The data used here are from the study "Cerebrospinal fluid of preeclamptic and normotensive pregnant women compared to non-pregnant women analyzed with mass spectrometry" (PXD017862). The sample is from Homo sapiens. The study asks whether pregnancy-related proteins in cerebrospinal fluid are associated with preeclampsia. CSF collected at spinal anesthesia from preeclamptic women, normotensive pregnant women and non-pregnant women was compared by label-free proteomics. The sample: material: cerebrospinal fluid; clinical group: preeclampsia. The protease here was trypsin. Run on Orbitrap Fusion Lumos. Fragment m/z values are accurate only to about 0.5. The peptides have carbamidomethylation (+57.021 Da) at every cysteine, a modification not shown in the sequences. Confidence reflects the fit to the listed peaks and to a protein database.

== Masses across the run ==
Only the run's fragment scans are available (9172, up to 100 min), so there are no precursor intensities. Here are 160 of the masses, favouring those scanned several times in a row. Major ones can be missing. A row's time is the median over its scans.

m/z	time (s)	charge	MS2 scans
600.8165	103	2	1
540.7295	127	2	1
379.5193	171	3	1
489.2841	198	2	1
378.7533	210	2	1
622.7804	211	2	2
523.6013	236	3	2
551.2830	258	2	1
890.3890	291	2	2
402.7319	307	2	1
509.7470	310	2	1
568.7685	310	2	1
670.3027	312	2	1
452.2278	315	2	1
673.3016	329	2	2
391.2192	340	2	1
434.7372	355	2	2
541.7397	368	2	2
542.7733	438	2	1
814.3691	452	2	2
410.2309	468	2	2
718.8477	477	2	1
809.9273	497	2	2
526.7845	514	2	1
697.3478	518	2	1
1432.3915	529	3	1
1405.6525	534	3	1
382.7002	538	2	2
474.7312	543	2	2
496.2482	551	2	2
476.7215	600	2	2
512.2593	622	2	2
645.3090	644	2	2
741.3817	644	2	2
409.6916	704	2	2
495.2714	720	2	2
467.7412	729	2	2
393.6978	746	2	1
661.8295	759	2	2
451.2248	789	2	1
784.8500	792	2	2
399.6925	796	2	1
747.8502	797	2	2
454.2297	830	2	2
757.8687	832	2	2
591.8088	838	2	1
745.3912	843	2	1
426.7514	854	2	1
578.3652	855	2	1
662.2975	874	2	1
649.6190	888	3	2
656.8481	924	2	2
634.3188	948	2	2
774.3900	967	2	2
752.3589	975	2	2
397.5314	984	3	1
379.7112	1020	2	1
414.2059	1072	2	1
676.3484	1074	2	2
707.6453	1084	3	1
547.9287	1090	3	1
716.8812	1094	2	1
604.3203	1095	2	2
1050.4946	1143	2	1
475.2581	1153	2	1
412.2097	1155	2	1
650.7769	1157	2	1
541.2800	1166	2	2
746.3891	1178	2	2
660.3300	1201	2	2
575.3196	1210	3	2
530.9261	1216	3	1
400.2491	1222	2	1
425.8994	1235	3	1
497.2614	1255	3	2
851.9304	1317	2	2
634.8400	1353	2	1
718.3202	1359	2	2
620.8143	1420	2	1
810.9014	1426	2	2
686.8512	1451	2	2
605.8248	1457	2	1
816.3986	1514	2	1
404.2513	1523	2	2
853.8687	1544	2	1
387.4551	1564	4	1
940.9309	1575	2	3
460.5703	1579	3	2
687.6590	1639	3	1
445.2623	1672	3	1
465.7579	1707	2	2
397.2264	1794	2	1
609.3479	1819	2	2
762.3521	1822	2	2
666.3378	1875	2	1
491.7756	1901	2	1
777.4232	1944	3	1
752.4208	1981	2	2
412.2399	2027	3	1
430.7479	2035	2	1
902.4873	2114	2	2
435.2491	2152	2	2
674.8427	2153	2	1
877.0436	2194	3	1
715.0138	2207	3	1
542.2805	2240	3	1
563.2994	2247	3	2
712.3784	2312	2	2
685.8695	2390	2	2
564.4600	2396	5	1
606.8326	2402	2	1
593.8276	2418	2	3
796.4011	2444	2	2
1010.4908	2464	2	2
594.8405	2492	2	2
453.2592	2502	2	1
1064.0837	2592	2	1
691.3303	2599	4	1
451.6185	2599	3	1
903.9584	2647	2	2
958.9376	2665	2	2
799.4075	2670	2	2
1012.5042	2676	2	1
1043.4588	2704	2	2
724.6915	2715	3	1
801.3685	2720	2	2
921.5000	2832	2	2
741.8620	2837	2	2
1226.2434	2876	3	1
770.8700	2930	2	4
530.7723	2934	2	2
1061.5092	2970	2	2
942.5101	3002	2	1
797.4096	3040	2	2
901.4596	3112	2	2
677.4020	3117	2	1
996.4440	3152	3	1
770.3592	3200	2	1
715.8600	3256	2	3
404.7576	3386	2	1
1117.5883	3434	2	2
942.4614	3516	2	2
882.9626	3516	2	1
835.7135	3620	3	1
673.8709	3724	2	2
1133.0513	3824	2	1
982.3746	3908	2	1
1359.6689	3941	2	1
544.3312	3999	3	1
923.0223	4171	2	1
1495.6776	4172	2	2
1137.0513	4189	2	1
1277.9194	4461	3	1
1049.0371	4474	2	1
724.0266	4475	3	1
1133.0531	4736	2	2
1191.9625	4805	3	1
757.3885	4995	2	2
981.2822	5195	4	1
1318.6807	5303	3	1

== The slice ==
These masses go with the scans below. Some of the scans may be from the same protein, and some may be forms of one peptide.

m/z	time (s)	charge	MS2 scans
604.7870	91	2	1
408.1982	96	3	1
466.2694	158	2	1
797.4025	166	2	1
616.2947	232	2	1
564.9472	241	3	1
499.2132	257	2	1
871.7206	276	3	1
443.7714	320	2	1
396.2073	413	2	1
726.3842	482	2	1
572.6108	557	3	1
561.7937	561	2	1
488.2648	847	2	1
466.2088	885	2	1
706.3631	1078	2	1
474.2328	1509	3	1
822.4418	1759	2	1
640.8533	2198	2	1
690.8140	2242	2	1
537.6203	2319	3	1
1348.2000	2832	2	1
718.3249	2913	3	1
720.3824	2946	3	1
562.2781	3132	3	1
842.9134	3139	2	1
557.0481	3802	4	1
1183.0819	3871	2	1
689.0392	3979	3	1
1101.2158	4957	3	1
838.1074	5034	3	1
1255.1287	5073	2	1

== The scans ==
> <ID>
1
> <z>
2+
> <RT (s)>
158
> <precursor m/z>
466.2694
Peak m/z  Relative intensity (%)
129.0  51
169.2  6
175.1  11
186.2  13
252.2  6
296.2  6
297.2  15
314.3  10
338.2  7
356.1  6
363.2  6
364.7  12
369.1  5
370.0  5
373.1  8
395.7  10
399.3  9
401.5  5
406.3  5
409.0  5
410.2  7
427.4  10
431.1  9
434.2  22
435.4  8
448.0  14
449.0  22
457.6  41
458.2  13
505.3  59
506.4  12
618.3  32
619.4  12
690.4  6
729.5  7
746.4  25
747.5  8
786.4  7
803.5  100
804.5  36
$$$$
What each peak is:
175.1  y1 +R
434.2  y4 +GTT
505.3  y5 +A
618.3  y6 +I
746.4  y7 +Q
803.5  y8 +G
186.2  b2 +KG
314.3  b3 +Q
427.4  b4 +I
364.7  y7-H2O++
786.4  y8-NH3
169.2  b2-NH3
296.2  b3-H2O
297.2  b3-NH3
410.2  b4-NH3
399.3  a4
457.6  precursor-H2O++
458.2  precursor-NH3++
435.4  y4 isotope
506.4  y5 isotope
619.4  y6 isotope
747.5  y7 isotope
804.5  y8 isotope
Candidate peptides:
1. KGQIAGTTR (very strong)

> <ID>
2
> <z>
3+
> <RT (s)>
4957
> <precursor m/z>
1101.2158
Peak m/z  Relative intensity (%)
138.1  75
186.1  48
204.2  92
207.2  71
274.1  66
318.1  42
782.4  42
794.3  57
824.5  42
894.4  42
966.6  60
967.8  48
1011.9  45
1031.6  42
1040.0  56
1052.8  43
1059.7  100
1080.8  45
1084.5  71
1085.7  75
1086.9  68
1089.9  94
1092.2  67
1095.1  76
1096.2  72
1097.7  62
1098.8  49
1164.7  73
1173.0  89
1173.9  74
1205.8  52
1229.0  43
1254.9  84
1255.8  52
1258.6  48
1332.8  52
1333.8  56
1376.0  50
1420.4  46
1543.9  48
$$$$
What each peak is:
204.2  y2 +GK
894.4  y8
1332.8  y12
1059.7  y19++
1173.0  y21++ +NI
1254.9  y22++ +Y
1376.0  y24++ +NQ
794.3  b7
186.1  y2-H2O
207.2  a2
318.1  b3-H2O or y6++
782.4  y14++ or y21+++
Candidate peptides:
1. SFTESNQYNIYAALHTEPDLLFLELSTGK (strong)

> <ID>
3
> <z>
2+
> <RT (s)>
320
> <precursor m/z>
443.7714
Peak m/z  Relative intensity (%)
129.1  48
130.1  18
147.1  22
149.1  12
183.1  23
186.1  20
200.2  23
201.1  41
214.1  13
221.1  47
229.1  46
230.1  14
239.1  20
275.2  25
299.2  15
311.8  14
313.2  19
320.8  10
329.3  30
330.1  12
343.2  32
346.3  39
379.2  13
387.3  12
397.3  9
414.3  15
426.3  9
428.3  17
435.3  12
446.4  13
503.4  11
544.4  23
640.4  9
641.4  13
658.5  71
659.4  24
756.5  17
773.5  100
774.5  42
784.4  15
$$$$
What each peak is:
147.1  y1 +K
275.2  y2 +K
346.3  y3 +A
544.4  y5 +VV
658.5  y6 +N
773.5  y7 +D
387.3  y7++
229.1  b2 +LD
343.2  b3 +N
129.1  y1-H2O
428.3  y4-NH3
641.4  y6-NH3
756.5  y7-NH3
201.1  a2
414.3  a4
659.4  y6 isotope
774.5  y7 isotope
Candidate peptides:
1. LDNVVAKK (very strong)

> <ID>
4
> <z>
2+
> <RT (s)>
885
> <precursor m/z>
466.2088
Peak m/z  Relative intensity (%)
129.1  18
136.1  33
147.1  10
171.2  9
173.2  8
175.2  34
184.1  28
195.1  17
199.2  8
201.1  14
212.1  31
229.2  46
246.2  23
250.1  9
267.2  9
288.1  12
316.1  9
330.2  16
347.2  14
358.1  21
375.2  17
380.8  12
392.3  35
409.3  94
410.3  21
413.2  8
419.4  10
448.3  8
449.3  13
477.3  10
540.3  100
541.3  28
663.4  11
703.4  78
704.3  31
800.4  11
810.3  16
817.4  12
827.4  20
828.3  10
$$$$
What each peak is:
175.2  y1 +R
246.2  y2 +A
409.3  y3 +Y
540.3  y4 +M
703.4  y5 +Y
817.4  y6 +N
229.2  b2 +NN
392.3  b3 +Y
800.4  y6-NH3
212.1  b2-NH3
375.2  b3-NH3
201.1  a2
136.1  Imm-Y
410.3  y3 isotope
541.3  y4 isotope
704.3  y5 isotope
Candidate peptides:
1. NNYMYAR (very strong)

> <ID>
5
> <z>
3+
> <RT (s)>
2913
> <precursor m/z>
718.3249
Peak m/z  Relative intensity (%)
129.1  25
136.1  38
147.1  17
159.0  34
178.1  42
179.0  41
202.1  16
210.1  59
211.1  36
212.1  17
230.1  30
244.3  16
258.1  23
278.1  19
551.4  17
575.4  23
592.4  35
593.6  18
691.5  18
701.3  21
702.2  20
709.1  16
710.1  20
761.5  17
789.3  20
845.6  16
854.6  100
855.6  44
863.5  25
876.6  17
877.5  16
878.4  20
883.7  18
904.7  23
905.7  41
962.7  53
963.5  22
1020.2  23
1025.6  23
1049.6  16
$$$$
What each peak is:
147.1  y1 +K
278.1  y2 +M
863.5  y7
1049.6  y8 +W
854.6  y13++
904.7  y14++ +T
962.7  y15++ +D
1020.2  y16++ +D
230.1  b2 +ND
129.1  y1-H2O
202.1  a2
136.1  Imm-Y
159.0  Imm-W
Candidate peptides:
1. NDDTPNRQYWDEDLLMK (very strong)

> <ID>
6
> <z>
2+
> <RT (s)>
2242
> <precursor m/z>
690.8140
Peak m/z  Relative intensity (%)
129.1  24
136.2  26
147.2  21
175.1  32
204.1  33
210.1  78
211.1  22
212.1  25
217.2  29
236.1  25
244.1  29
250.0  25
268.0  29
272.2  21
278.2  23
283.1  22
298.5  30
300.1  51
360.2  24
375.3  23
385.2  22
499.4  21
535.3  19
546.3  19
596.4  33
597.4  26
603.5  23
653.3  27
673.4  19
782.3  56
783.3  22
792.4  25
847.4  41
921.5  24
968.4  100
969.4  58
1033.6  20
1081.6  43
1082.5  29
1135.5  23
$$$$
What each peak is:
175.1  y1 +R
375.3  y3 +AE
653.3  y5 +YD
782.3  y6 +E
968.4  y7 +W
1081.6  y8 +L
300.1  b3 +GNQ
596.4  y9-H2O++
283.1  b3-NH3
272.2  a3
385.2  a4
136.2  Imm-Y
783.3  y6 isotope
969.4  y7 isotope
1082.5  y8 isotope
Candidate peptides:
1. GNQLWEYDAER (very strong)

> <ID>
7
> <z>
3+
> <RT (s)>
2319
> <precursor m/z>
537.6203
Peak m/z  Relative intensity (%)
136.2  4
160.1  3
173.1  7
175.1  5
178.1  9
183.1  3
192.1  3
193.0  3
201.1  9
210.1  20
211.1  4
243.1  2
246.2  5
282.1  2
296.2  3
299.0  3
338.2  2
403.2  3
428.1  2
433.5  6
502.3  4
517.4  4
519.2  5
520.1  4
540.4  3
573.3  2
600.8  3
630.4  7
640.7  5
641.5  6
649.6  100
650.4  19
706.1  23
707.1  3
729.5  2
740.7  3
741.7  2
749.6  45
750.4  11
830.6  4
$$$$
Against scan 4, this peptide measures about 679.44 Da heavier. Recurring here: scan 4's y1, y2 and y4.
What each peak is:
175.1  y1 +R
246.2  y2 +A
540.4  y4 +MY
600.8  y9++
649.6  y10++ +P
706.1  y11++ +I
749.6  y12++ +S
201.1  b2 +IS
183.1  b2-H2O
296.2  b3-H2O
173.1  a2
136.2  Imm-Y
Candidate peptides:
1. ISIPIRNNYMYAR (very strong)

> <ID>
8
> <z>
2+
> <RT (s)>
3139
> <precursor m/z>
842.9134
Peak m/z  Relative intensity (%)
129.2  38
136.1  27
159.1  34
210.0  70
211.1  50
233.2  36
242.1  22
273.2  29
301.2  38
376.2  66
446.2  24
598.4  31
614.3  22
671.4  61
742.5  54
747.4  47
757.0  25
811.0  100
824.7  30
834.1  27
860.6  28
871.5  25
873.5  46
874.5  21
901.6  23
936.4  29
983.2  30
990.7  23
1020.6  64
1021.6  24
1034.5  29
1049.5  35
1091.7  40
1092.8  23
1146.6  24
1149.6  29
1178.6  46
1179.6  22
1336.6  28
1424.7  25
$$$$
What each peak is:
614.3  y6
671.4  y7 +G
742.5  y8 +A
873.5  y9 +M
1020.6  y10 +F
1091.7  y11 +A
1178.6  y12 +S
1424.7  y14 +DM
376.2  b3 +LFD
129.2  y1-H2O
233.2  a2
834.1  precursor-H2O++
874.5  y9 isotope
1021.6  y10 isotope
1092.8  y11 isotope
1179.6  y12 isotope
Candidate peptides:
1. LFDMSAFMAGPGNAKK (very strong)

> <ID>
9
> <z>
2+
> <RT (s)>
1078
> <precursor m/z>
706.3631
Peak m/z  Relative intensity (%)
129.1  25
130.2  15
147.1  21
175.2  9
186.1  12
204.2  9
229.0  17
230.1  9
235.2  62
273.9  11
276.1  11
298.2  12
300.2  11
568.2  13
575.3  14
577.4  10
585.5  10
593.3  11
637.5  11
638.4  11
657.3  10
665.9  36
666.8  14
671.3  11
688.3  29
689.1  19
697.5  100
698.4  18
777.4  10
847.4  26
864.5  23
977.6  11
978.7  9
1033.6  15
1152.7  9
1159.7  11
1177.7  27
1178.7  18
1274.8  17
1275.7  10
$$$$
What each peak is:
147.1  y1 +K
575.3  y5
777.4  y7 +SD
864.5  y8 +S
977.6  y9 +I
1177.7  y11 +SL
1274.8  y12 +P
235.2  b2 +HP
1152.7  b11
129.1  y1-H2O
847.4  y8-NH3
1159.7  y11-H2O
697.5  precursor-H2O++
1178.7  y11 isotope
1275.7  y12 isotope
Candidate peptides:
1. HPSLISSDSNNLK (very strong)

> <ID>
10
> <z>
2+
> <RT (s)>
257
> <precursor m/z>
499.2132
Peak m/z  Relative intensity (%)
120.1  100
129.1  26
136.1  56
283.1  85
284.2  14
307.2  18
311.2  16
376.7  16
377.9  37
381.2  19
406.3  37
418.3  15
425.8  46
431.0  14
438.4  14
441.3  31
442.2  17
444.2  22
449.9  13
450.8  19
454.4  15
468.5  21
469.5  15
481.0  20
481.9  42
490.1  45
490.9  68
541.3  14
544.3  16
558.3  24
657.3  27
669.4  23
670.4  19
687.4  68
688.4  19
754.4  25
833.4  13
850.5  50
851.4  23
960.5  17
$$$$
What each peak is:
307.2  y2 +CK
444.2  y3 +H
558.3  y4 +N
687.4  y5 +E
850.5  y6 +Y
425.8  y6++
311.2  b2 +FY
851.4  b6
129.1  y1-H2O
541.3  y4-NH3
669.4  y5-H2O
283.1  a2
833.4  b6-H2O or y6-NH3
490.1  precursor-H2O++
136.1  Imm-Y
688.4  y5 isotope
Candidate peptides:
1. FYENHCK (very strong)

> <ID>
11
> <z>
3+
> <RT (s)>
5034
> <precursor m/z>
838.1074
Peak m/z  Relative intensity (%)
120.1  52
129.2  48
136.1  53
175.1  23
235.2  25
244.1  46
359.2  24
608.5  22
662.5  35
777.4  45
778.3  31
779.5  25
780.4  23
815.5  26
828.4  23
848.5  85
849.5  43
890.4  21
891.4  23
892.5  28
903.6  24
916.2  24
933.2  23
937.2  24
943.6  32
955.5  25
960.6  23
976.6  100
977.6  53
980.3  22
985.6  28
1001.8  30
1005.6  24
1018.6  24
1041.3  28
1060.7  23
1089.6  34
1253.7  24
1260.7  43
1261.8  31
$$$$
What each peak is:
175.1  y1 +R
662.5  y5
777.4  y6 +D
848.5  y7 +A
976.6  y8 +Q
1089.6  y9 +L
129.2  b2++ +KQ
903.6  b8
1018.6  b9 +D
1260.7  b11 +LE
120.1  Imm-F
136.1  Imm-Y
849.5  y7 isotope
977.6  y8 isotope
1261.8  b11 isotope
Candidate peptides:
1. KQTFLGLDDLEYLQADFNLLR (very strong)

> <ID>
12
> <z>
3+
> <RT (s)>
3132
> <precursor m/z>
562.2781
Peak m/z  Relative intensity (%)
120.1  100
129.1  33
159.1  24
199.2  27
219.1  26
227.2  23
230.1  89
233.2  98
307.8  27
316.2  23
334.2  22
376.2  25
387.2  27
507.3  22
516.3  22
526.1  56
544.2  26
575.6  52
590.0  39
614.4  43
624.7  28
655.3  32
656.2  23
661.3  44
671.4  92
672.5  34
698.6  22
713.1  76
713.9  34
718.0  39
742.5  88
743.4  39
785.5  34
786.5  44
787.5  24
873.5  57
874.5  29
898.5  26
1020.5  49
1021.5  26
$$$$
The same neutral mass as scan 8, in a different charge state and at about the same time. Shared peaks include that scan's b3, y6, y7, y8, y9 and y10.
What each peak is:
614.4  y6
307.8  y6++
671.4  y7 +G
742.5  y8 +A
873.5  y9 +M
1020.5  y10 +F
590.0  y12++ +SA
655.3  y13++ +M
713.1  y14++ +D
786.5  y15++ +F
376.2  b3 +LFD
507.3  b4 +M
129.1  y1-H2O
661.3  b13-H2O++
233.2  a2
120.1  Imm-F
672.5  y7 isotope
743.4  y8 isotope
874.5  y9 isotope
1021.5  y10 isotope
Candidate peptides:
1. LFDMSAFMAGPGNAKK (very strong)

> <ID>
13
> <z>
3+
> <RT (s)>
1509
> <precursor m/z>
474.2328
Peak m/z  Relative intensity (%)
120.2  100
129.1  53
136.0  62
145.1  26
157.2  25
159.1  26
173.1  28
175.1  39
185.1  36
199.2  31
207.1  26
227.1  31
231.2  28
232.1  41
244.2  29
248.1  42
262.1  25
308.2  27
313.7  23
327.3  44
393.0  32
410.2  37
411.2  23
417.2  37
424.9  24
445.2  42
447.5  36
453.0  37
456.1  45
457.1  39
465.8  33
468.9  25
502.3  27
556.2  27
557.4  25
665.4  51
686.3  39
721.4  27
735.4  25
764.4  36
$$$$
What each peak is:
175.1  y1 +R
445.2  y4 +GGR
502.3  y5 +G
227.1  b2 +PE
417.2  b8++
199.2  a2
157.2  y1-H2O or y2-H2O++
120.2  Imm-F
Candidate peptides:
1. PEFMRGGGSGGGRR (very weak)
2. AGQGDCCVKVAVR via the M+1 peak (very weak)
The fragments do not clearly separate these candidates.

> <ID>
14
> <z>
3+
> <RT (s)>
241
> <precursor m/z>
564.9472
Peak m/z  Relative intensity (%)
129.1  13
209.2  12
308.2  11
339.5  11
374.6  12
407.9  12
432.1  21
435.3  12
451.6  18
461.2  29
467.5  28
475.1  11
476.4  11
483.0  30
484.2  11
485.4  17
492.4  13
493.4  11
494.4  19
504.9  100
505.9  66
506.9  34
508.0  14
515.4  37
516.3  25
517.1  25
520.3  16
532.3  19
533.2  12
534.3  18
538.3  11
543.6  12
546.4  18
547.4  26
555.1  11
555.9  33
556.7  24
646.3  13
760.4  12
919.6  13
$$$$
What each peak is:
461.2  y5
532.3  y6 +A
646.3  y7 +N
760.4  y8 +N
339.5  b7++
374.6  b8++ +A
432.1  b9++ +N
467.5  b10++ +A
515.4  b11-H2O++
129.1  a1
Candidate peptides:
1. RHGPASAANANNAGAASR (strong)

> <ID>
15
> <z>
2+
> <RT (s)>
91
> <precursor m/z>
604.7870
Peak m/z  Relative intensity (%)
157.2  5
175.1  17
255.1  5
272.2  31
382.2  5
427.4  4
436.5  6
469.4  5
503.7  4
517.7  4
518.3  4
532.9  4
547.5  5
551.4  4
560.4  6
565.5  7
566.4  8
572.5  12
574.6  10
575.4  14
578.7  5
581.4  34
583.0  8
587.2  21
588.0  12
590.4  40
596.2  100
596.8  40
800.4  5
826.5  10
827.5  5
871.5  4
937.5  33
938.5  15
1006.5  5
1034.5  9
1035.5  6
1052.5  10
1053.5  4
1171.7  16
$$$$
What each peak is:
175.1  y1 +R
800.4  y6
937.5  y7 +H
469.4  y7++
1052.5  y8 +D
272.2  b2 +RD
871.5  b7
1034.5  b8 +Y
157.2  y1-H2O
255.1  b2-NH3
1006.5  a8
596.2  precursor-H2O++
938.5  y7 isotope
1053.5  y8 isotope
Candidate peptides:
1. RDHHSTHYR (very strong)

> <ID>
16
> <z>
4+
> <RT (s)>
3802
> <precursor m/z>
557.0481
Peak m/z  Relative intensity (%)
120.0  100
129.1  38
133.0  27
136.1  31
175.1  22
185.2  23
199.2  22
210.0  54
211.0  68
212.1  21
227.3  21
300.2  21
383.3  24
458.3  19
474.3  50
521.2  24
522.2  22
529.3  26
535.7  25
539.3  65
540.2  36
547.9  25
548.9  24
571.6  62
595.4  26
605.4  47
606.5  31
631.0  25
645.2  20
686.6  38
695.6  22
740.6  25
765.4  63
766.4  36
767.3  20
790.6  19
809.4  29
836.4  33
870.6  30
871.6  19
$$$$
What each peak is:
175.1  y1 +R
474.3  y3 +WL
605.4  y4 +M
765.4  y5 +C
383.3  y5++
836.4  y6 +A
571.6  b10++
645.2  b11++ +F
695.6  b12++ +T
686.6  b12-H2O++
120.0  Imm-F
136.1  Imm-Y
766.4  y5 isotope
Candidate peptides:
1. VRKALPELYAFTACMWLR (very strong)

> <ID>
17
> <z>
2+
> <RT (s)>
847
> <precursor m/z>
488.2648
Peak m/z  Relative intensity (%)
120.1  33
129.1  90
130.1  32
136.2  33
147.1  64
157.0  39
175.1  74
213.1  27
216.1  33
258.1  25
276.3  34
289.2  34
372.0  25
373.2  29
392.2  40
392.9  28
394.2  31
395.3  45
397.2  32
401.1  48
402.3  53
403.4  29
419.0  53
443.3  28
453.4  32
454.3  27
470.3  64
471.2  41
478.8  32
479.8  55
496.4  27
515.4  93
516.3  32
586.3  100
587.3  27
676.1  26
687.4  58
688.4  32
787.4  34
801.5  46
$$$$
What each peak is:
289.2  y2 +NR
402.3  y3 +L
515.4  y4 +L
258.1  y4++
586.3  y5 +A
687.4  y6 +T
801.5  y7 +N
373.2  b4-NH3
443.3  b5-H2O
147.1  a2
175.1  b2 or y1
516.3  y4 isotope
587.3  y5 isotope
688.4  y6 isotope
Candidate peptides:
1. SSNTALLNR (very strong)

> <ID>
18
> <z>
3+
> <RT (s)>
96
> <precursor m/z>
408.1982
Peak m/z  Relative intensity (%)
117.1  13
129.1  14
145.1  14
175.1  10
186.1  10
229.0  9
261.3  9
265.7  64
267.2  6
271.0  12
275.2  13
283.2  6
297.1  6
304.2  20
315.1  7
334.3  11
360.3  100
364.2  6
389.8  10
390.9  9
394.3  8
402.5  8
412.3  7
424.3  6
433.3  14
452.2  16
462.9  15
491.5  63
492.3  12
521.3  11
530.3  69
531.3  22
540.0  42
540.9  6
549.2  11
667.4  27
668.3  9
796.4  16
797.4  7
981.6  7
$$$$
What each peak is:
175.1  y1 +R
304.2  y2 +E
433.3  y3 +E
530.3  y4 +P
265.7  y4++
667.4  y5 +H
334.3  y5++
796.4  y6 +E
462.9  y7++ +K
981.6  y8 +G
491.5  y8++
540.0  y9++ +P
360.3  y9+++
145.1  b2 +GS
117.1  a2
402.5  precursor-H2O+++
531.3  y4 isotope
668.3  y5 isotope
797.4  y6 isotope
Candidate peptides:
1. GSPGKEHPEER (very strong)

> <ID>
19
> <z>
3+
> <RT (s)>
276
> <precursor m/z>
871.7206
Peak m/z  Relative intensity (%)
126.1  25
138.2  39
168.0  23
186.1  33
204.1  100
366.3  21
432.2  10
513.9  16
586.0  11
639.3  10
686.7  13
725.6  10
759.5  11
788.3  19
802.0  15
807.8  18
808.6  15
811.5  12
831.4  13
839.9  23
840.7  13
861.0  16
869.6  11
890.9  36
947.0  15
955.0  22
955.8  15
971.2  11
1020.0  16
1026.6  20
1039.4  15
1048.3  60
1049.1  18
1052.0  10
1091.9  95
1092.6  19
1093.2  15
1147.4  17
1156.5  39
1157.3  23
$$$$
What each peak is:
1026.6  y9
513.9  y9++
639.3  y11++ +NH
811.5  y14++ +SQE
839.9  y15++ +G
890.9  y16++ +T
955.0  y17++ +E
1020.0  y18++ +E
1048.3  y19++ +G
1091.9  y20++ +S
1156.5  y21++ +E
432.2  b4
725.6  b14++
Candidate peptides:
1. SSQESGEETGSQENHPQESKGQPR (strong)

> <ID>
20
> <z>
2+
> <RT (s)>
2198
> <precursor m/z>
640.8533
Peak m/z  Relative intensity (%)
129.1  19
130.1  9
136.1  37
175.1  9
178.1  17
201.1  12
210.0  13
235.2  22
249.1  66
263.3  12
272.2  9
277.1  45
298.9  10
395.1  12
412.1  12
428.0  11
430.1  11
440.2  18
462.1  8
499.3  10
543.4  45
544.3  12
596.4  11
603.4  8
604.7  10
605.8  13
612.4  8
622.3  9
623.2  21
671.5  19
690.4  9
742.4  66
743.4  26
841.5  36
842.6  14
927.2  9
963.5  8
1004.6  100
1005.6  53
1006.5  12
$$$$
What each peak is:
175.1  y1 +R
543.4  y5
272.2  y5++
671.5  y6 +Q
742.4  y7 +A
841.5  y8 +V
1004.6  y9 +Y
277.1  b2 +YI
440.2  b3 +Y
249.1  a2
544.3  y5 isotope
743.4  y7 isotope
842.6  y8 isotope
1005.6  y9 isotope
Candidate peptides:
1. YIYVAQPALSR (very strong)

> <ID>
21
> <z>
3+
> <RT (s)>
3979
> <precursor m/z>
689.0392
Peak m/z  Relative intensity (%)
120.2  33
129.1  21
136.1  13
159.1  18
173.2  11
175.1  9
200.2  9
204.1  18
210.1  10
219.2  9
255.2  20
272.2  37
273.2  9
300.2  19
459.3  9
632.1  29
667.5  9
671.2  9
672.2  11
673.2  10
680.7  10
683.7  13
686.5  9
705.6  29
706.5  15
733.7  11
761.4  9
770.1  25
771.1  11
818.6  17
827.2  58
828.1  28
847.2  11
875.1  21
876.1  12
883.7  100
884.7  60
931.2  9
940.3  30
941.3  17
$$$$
What each peak is:
175.1  y1 +R
459.3  y3 +KR
632.1  y10++
770.1  y12++ +EF
827.2  y13++ +N
883.7  y14++ +L
940.3  y15++ +L
300.2  b2 +WL
931.2  y15-H2O++
272.2  a2
705.6  y11++ or y5
120.2  Imm-F
159.1  Imm-W
Candidate peptides:
1. WLLNEFPVFITMDKRR (very strong)

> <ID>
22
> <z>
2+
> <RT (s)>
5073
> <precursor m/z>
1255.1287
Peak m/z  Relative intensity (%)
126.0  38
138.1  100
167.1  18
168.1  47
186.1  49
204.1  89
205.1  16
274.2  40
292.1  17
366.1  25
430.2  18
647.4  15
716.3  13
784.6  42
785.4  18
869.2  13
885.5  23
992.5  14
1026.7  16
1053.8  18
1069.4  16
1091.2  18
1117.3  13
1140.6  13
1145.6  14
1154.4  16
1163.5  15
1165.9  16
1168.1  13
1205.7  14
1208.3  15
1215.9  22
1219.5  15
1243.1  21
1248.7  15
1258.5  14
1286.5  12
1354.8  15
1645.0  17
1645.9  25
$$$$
What each peak is:
430.2  y3 +PWK
784.6  y7
885.5  y8 +T
1145.6  y10 +FI
1645.0  y15
1205.7  a12
785.4  y7 isotope
Candidate peptides:
1. MLYDDAGVPISAMFITPGVTPWK (weak)

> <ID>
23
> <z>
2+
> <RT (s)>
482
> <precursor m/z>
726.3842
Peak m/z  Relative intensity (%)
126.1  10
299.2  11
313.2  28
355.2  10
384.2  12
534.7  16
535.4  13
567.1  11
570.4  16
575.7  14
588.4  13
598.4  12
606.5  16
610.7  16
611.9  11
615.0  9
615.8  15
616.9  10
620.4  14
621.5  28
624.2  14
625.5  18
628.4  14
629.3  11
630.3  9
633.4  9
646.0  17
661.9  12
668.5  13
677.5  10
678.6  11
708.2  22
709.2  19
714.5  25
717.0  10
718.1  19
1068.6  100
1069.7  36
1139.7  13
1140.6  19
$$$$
What each peak is:
714.5  y6
1068.6  y9 +PEQ
1139.7  y10 +A
570.4  y10++
313.2  b3 +LAQ
384.2  b4 +A
625.5  y11-H2O++
1069.7  y9 isotope
Candidate peptides:
1. LAQAPEQPGQEKR (strong)

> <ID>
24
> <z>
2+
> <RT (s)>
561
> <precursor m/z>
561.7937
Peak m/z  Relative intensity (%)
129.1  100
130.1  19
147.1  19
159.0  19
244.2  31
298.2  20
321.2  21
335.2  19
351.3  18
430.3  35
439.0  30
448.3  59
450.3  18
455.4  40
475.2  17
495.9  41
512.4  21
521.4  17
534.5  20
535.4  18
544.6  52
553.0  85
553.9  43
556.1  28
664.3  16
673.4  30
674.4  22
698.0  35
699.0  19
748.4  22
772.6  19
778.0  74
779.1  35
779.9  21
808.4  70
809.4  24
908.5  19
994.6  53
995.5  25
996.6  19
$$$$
What each peak is:
147.1  y1 +K
321.2  y3 +SS
521.4  y5 +TV
808.4  y8 +TAD
994.6  y9 +W
129.1  y1-H2O
298.2  b2-NH3
553.0  precursor-H2O++
159.0  Imm-W
809.4  y8 isotope
995.5  y9 isotope
Candidate peptides:
1. KWTADTVSSK (very strong)

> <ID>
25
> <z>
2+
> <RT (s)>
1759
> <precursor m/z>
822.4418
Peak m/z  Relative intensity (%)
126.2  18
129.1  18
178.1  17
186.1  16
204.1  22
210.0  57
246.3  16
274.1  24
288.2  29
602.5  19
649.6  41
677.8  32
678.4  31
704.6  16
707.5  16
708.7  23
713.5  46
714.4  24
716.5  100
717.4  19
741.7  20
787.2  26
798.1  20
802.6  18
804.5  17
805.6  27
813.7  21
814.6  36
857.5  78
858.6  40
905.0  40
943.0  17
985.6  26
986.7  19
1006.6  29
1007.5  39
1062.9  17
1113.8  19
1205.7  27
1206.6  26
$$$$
What each peak is:
288.2  y2 +LR
857.5  y7
985.6  y8 +K
1113.8  y9 +Q
649.6  y11++ +PS
677.8  y12++ +G
713.5  y13++ +A
704.6  y13-H2O++
787.2  b8 or y14++
813.7  precursor-H2O++
858.6  y7 isotope
986.7  y8 isotope
Candidate peptides:
1. AFAGPSQKPETIELR (very strong)

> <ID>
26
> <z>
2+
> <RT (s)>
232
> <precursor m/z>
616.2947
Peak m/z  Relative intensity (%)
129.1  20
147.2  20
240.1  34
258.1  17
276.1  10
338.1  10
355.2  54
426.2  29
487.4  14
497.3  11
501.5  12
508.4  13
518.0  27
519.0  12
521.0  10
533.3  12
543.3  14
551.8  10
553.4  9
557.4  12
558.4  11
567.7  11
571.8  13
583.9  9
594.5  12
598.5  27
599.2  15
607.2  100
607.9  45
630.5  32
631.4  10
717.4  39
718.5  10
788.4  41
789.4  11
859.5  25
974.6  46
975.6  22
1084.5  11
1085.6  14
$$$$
What each peak is:
147.2  y1 +K
276.1  y2 +E
533.3  y4 +EK
630.5  y5 +P
717.4  y6 +S
788.4  y7 +A
859.5  y8 +A
974.6  y9 +D
551.8  y10++ +Q
258.1  b2 +EQ
129.1  y1-H2O
240.1  b2-H2O
355.2  b3-H2O
426.2  b4-H2O
497.3  b5-H2O
1085.6  b10 or y10-NH3
607.2  precursor-H2O++
631.4  y5 isotope
718.5  y6 isotope
789.4  y7 isotope
975.6  y9 isotope
Candidate peptides:
1. EQDAASPEKEK (very strong)

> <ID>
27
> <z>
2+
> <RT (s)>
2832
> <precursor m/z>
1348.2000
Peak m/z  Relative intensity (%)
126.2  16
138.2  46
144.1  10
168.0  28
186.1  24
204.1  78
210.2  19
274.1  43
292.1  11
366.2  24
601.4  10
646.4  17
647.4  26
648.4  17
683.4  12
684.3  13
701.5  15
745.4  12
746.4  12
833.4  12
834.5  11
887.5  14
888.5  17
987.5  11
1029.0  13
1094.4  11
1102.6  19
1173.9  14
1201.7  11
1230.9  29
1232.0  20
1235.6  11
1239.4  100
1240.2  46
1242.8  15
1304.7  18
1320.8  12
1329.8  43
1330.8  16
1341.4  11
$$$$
What each peak is:
646.4  y6
684.3  y12++
274.1  b3 +ATT
888.5  b9
987.5  b10 +V
1102.6  b11 +D
1230.9  b12 +Q
1329.8  b13 +V
1232.0  b12 isotope
1330.8  b13 isotope
Candidate peptides:
1. ATTKLSSAQVDQVEVEYVTMASLPK (strong)

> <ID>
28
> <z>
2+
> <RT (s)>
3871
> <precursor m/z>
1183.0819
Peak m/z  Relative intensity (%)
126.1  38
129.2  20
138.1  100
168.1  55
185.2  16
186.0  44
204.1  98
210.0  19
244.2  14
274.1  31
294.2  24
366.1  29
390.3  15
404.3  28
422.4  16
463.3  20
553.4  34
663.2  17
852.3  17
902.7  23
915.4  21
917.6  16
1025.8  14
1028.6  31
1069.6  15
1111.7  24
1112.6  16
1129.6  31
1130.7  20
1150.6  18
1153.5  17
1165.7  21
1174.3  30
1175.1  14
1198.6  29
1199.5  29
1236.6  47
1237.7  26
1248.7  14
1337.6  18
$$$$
What each peak is:
294.2  y2 +FK
422.4  y3 +Q
553.4  y4 +M
1236.6  y10
1337.6  y11 +T
902.7  y15++
463.3  b4
663.2  b6 +VT
915.4  b8 +HD
1028.6  b9 +L
1129.6  b10 +T
129.2  y1-H2O
404.3  y3-H2O
1111.7  b10-H2O
1174.3  precursor-H2O++
1112.6  b10-H2O isotope
1130.7  b10 isotope
1237.7  y10 isotope
Candidate peptides:
1. EVYAVTHDLTPTEGWIMQFK (very strong)

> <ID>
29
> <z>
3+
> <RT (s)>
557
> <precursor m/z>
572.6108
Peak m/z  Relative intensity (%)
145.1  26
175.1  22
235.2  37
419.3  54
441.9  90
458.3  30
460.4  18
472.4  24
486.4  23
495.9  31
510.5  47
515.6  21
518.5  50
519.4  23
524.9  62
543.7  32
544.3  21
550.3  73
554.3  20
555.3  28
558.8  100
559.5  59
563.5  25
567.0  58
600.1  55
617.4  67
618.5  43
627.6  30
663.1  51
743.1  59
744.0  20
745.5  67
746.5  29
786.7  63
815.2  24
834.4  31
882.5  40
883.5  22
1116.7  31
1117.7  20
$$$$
What each peak is:
175.1  y1 +R
419.3  y3 +PF
518.5  y4 +V
617.4  y5 +V
745.5  y6 +Q
882.5  y7 +H
441.9  y7++
510.5  y8++ +H
1116.7  y9 +P
558.8  y9++
627.6  y10++ +H
663.1  y11++ +A
743.1  y12++ +C
495.9  y12+++
786.7  y13++ +S
524.9  y13+++
815.2  y14++ +G
543.7  y14+++
145.1  b2 +SG
834.4  b8
486.4  b9++ +H
550.3  b10++ +Q
600.1  b11++ or b6
567.0  precursor-H2O+++
519.4  y4 isotope
746.5  y6 isotope
883.5  y7 isotope
1117.7  y9 isotope
Candidate peptides:
1. SGSCAHPHHQVVPFR (very strong)

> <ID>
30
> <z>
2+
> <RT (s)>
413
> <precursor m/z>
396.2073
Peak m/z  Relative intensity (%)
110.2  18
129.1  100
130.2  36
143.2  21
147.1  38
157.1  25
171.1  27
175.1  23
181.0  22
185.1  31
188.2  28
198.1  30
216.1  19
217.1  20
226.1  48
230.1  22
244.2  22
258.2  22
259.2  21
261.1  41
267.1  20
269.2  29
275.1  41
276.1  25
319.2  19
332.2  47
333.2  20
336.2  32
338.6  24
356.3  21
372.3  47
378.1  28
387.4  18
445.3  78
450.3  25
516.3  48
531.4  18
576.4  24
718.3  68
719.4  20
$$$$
What each peak is:
147.1  y1 +K
261.1  y2 +N
332.2  y3 +A
445.3  y4 +L
576.4  y5 +M
216.1  b2 +NT
129.1  y1-H2O
198.1  b2-H2O
188.2  a2
319.2  a3
387.4  precursor-H2O++
Candidate peptides:
1. NTMLANK (very strong)

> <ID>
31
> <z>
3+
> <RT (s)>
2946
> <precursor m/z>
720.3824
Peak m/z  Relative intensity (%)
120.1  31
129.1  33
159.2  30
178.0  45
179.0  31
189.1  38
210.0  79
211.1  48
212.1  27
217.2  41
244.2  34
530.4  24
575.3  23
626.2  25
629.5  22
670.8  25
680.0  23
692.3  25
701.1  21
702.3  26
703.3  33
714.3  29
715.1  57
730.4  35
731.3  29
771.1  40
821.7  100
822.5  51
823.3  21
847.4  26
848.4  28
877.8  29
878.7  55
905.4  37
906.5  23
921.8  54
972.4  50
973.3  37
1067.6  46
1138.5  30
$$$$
What each peak is:
1067.6  y9
670.8  y11++ +WS
771.1  y13++ +LS
821.7  y14++ +T
877.8  y15++ +I
921.8  y16++ +S
972.4  y17++ +T
217.2  b2 +SE
129.1  y1-H2O
189.1  a2
714.3  y12++ or b7-H2O
159.2  Imm-W
Candidate peptides:
1. SETSITLSWSPPRQESIIK (strong)

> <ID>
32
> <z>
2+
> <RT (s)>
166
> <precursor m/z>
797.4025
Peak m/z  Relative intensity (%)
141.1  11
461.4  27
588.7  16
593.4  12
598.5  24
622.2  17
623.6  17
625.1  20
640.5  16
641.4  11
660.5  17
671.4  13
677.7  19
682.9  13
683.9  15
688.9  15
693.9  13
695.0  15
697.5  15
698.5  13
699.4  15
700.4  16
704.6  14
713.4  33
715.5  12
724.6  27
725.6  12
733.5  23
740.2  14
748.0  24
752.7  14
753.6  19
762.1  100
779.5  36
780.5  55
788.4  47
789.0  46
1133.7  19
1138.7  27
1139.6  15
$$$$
What each peak is:
461.4  y4
598.5  y5 +H
697.5  y6 +V
1138.7  y10
713.4  y13++ +GTE
762.1  y14++ +P
1133.7  b11
660.5  b13++ +GE
724.6  b14++ +K
704.6  y13-H2O++
141.1  a2
788.4  precursor-H2O++
1139.6  y10 isotope
Candidate peptides:
1. APGTEGQQQVHGEKK (very strong)

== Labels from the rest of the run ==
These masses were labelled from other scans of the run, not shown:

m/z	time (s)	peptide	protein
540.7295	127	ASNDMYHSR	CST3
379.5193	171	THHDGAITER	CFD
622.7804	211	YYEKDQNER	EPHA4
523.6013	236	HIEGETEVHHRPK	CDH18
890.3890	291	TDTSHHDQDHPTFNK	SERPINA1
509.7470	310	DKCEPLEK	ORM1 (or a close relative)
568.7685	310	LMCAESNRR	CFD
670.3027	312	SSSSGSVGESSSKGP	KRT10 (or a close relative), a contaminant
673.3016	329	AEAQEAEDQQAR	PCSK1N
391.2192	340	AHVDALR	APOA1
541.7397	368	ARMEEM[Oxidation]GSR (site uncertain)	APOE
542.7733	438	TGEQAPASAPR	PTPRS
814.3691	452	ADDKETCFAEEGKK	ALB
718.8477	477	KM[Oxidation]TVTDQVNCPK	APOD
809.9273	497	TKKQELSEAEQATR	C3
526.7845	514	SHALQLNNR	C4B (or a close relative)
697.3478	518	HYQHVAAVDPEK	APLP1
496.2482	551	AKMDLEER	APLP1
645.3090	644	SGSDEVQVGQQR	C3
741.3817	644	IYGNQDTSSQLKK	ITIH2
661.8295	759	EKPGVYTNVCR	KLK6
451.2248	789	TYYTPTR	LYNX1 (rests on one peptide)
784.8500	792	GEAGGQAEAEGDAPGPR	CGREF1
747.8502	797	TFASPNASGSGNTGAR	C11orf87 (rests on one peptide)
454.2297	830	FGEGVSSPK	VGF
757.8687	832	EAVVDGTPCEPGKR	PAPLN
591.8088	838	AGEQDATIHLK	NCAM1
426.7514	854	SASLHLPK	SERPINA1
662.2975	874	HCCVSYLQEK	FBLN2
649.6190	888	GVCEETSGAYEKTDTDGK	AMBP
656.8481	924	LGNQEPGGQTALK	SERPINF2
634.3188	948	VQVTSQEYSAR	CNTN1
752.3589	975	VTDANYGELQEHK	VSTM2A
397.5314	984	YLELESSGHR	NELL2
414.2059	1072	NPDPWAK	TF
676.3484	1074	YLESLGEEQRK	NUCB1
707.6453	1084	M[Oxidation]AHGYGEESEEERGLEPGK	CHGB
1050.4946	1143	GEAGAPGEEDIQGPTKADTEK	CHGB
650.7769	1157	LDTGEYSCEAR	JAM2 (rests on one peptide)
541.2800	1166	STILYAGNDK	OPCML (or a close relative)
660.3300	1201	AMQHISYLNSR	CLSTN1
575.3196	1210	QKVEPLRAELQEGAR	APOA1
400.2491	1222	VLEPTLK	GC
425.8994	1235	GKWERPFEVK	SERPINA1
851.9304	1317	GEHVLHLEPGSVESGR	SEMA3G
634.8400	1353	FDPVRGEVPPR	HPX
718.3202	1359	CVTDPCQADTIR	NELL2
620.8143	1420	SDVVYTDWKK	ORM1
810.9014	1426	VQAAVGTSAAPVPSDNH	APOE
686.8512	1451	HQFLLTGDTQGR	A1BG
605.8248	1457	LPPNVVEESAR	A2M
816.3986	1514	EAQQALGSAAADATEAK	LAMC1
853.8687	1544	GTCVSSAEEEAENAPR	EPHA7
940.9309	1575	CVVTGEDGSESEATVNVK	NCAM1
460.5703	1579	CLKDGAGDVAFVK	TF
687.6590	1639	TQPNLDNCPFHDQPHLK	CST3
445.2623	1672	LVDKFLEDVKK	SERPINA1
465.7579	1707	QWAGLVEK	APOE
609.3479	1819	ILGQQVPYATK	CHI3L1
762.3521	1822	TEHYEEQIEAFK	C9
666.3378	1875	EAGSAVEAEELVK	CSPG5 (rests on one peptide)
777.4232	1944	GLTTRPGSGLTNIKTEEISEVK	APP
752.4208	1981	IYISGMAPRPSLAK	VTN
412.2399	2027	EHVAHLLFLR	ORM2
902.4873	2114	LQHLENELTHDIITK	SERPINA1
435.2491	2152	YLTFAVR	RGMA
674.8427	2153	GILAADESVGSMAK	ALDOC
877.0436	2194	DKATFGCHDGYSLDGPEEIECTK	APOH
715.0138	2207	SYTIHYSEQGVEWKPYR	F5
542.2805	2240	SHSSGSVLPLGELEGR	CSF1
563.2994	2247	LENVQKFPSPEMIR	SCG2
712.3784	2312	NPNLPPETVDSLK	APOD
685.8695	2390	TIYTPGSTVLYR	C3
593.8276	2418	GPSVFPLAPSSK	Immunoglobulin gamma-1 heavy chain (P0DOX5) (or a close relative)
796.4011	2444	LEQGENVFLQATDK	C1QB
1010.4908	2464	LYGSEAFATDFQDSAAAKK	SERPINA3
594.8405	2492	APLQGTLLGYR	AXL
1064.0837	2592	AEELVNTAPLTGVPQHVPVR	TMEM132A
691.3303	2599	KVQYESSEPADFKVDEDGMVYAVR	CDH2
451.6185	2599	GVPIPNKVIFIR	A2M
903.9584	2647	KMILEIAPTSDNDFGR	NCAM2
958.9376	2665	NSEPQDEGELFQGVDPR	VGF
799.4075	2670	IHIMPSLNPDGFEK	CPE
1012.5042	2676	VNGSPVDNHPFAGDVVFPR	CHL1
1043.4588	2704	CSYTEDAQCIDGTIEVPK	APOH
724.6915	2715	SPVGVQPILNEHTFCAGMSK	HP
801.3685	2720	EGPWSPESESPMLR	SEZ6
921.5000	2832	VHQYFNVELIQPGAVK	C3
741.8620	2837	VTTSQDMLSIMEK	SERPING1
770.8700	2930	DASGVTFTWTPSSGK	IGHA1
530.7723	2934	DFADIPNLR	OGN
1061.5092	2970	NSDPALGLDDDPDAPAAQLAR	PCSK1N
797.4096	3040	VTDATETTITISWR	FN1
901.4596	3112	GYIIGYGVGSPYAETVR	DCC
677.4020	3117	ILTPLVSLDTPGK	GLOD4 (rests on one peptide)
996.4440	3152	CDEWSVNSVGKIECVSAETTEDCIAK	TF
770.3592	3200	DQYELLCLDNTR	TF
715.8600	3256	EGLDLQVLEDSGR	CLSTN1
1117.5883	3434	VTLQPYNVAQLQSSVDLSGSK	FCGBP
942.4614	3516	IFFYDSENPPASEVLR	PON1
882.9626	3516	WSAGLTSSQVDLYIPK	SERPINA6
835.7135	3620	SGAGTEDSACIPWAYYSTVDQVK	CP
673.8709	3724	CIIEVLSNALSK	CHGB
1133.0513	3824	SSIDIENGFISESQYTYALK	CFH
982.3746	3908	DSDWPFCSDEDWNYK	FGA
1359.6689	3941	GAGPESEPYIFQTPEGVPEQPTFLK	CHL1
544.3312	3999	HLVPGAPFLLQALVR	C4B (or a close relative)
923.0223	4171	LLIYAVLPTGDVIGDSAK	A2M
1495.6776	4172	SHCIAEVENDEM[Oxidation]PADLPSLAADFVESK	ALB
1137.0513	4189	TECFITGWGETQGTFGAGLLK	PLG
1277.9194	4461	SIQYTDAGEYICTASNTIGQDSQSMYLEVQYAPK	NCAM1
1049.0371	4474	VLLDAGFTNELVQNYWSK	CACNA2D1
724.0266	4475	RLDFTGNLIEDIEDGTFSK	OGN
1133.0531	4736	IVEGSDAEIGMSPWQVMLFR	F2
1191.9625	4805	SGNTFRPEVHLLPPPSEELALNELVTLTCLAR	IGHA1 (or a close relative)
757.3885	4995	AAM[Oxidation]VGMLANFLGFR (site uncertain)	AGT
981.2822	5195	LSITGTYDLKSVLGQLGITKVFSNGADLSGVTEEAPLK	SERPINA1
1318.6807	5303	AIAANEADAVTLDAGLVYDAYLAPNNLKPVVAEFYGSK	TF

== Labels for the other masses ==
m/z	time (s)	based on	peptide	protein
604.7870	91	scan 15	RDHHSTHYR	CHGB
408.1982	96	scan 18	GSPGKEHPEER	SEZ6L
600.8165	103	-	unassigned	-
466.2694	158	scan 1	KGQIAGTTR	TAFA5
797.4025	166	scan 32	APGTEGQQQVHGEKK	FAIM2
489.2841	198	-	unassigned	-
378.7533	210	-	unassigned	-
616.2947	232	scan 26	EQDAASPEKEK	APLP1
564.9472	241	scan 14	RHGPASAANANNAGAASR	VSTM2B
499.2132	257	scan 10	FYENHCK	FSTL4
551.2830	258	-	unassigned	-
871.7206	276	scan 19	SSQESGEETGSQENHPQESKGQPR	CHGB
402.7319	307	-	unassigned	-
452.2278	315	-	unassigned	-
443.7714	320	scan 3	LDNVVAKK	SCG5
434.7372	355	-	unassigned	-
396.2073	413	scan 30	NTMLANK	GFRA2
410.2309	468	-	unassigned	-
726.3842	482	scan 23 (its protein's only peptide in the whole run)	LAQAPEQPGQEKR	VWC2 (rests on one peptide)
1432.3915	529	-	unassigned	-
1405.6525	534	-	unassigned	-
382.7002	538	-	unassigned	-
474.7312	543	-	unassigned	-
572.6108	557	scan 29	SGSCAHPHHQVVPFR	APLP1
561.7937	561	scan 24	KWTADTVSSK	KIAA1549L
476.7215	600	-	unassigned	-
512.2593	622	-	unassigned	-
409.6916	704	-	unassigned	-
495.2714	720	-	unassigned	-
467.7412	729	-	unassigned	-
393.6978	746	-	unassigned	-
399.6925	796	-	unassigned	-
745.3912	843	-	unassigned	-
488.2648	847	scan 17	SSNTALLNR	FAT2
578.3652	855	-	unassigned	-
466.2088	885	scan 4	NNYMYAR	NPTXR
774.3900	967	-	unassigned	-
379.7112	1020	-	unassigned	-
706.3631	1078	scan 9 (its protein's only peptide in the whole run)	HPSLISSDSNNLK	TMEM25 (rests on one peptide)
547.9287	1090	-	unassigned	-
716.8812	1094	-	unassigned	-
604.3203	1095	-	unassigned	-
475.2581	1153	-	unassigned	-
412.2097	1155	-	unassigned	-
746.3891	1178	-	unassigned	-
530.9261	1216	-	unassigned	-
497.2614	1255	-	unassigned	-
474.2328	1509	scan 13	PEFMRGGGSGGGRR (only a guess)	-
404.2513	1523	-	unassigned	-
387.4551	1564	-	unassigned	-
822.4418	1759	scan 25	AFAGPSQKPETIELR	THBS4
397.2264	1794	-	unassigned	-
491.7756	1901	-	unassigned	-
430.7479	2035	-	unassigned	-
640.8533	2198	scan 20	YIYVAQPALSR	FSTL4
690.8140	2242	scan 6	GNQLWEYDAER	GALNT13
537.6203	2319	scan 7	ISIPIRNNYMYAR	NPTXR
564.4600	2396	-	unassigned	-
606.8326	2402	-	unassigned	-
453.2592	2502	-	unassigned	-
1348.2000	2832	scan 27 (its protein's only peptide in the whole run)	ATTKLSSAQVDQVEVEYVTMASLPK	CD300LF (rests on one peptide)
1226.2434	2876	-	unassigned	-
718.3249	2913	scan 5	NDDTPNRQYWDEDLLMK	SCG2
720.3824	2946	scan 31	SETSITLSWSPPRQESIIK	PTPRS
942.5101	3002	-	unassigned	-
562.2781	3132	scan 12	LFDMSAFMAGPGNAKK	DAG1
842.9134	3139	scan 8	LFDMSAFMAGPGNAKK	DAG1
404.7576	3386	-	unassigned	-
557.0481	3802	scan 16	VRKALPELYAFTACMWLR	NPTXR
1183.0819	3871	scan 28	EVYAVTHDLTPTEGWIMQFK	RELN
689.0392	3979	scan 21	WLLNEFPVFITMDKRR	CNTN1
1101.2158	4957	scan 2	SFTESNQYNIYAALHTEPDLLFLELSTGK	FSTL4
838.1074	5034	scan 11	KQTFLGLDDLEYLQADFNLLR	SLITRK1
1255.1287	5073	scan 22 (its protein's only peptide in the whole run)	MLYDDAGVPISAMFITPGVTPWK (uncertain)	SMPDL3B, if the peptide is right (rests on one peptide)

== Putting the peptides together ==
- Scans 2, 10 and 20: 3 peptides of Follistatin-related protein 4 (FSTL4, Q6MZW2). These scans cover residues 107-113, 513-523 and 742-770 of its 842 residues.
- Scans 4, 7 and 16: 3 peptides of Neuronal pentraxin receptor (NPTXR, O95502). These scans cover residues 296-326 of its 500 residues.
- Scans 15 and 19: 2 peptides of Secretogranin-1 (CHGB, P05060). These scans cover residues 235-258 and 325-333 of its 677 residues.
- Scans 26 and 29: 2 peptides of Amyloid beta precursor like protein 1 (APLP1, P51693). These scans cover residues 125-139 and 529-539 of its 650 residues.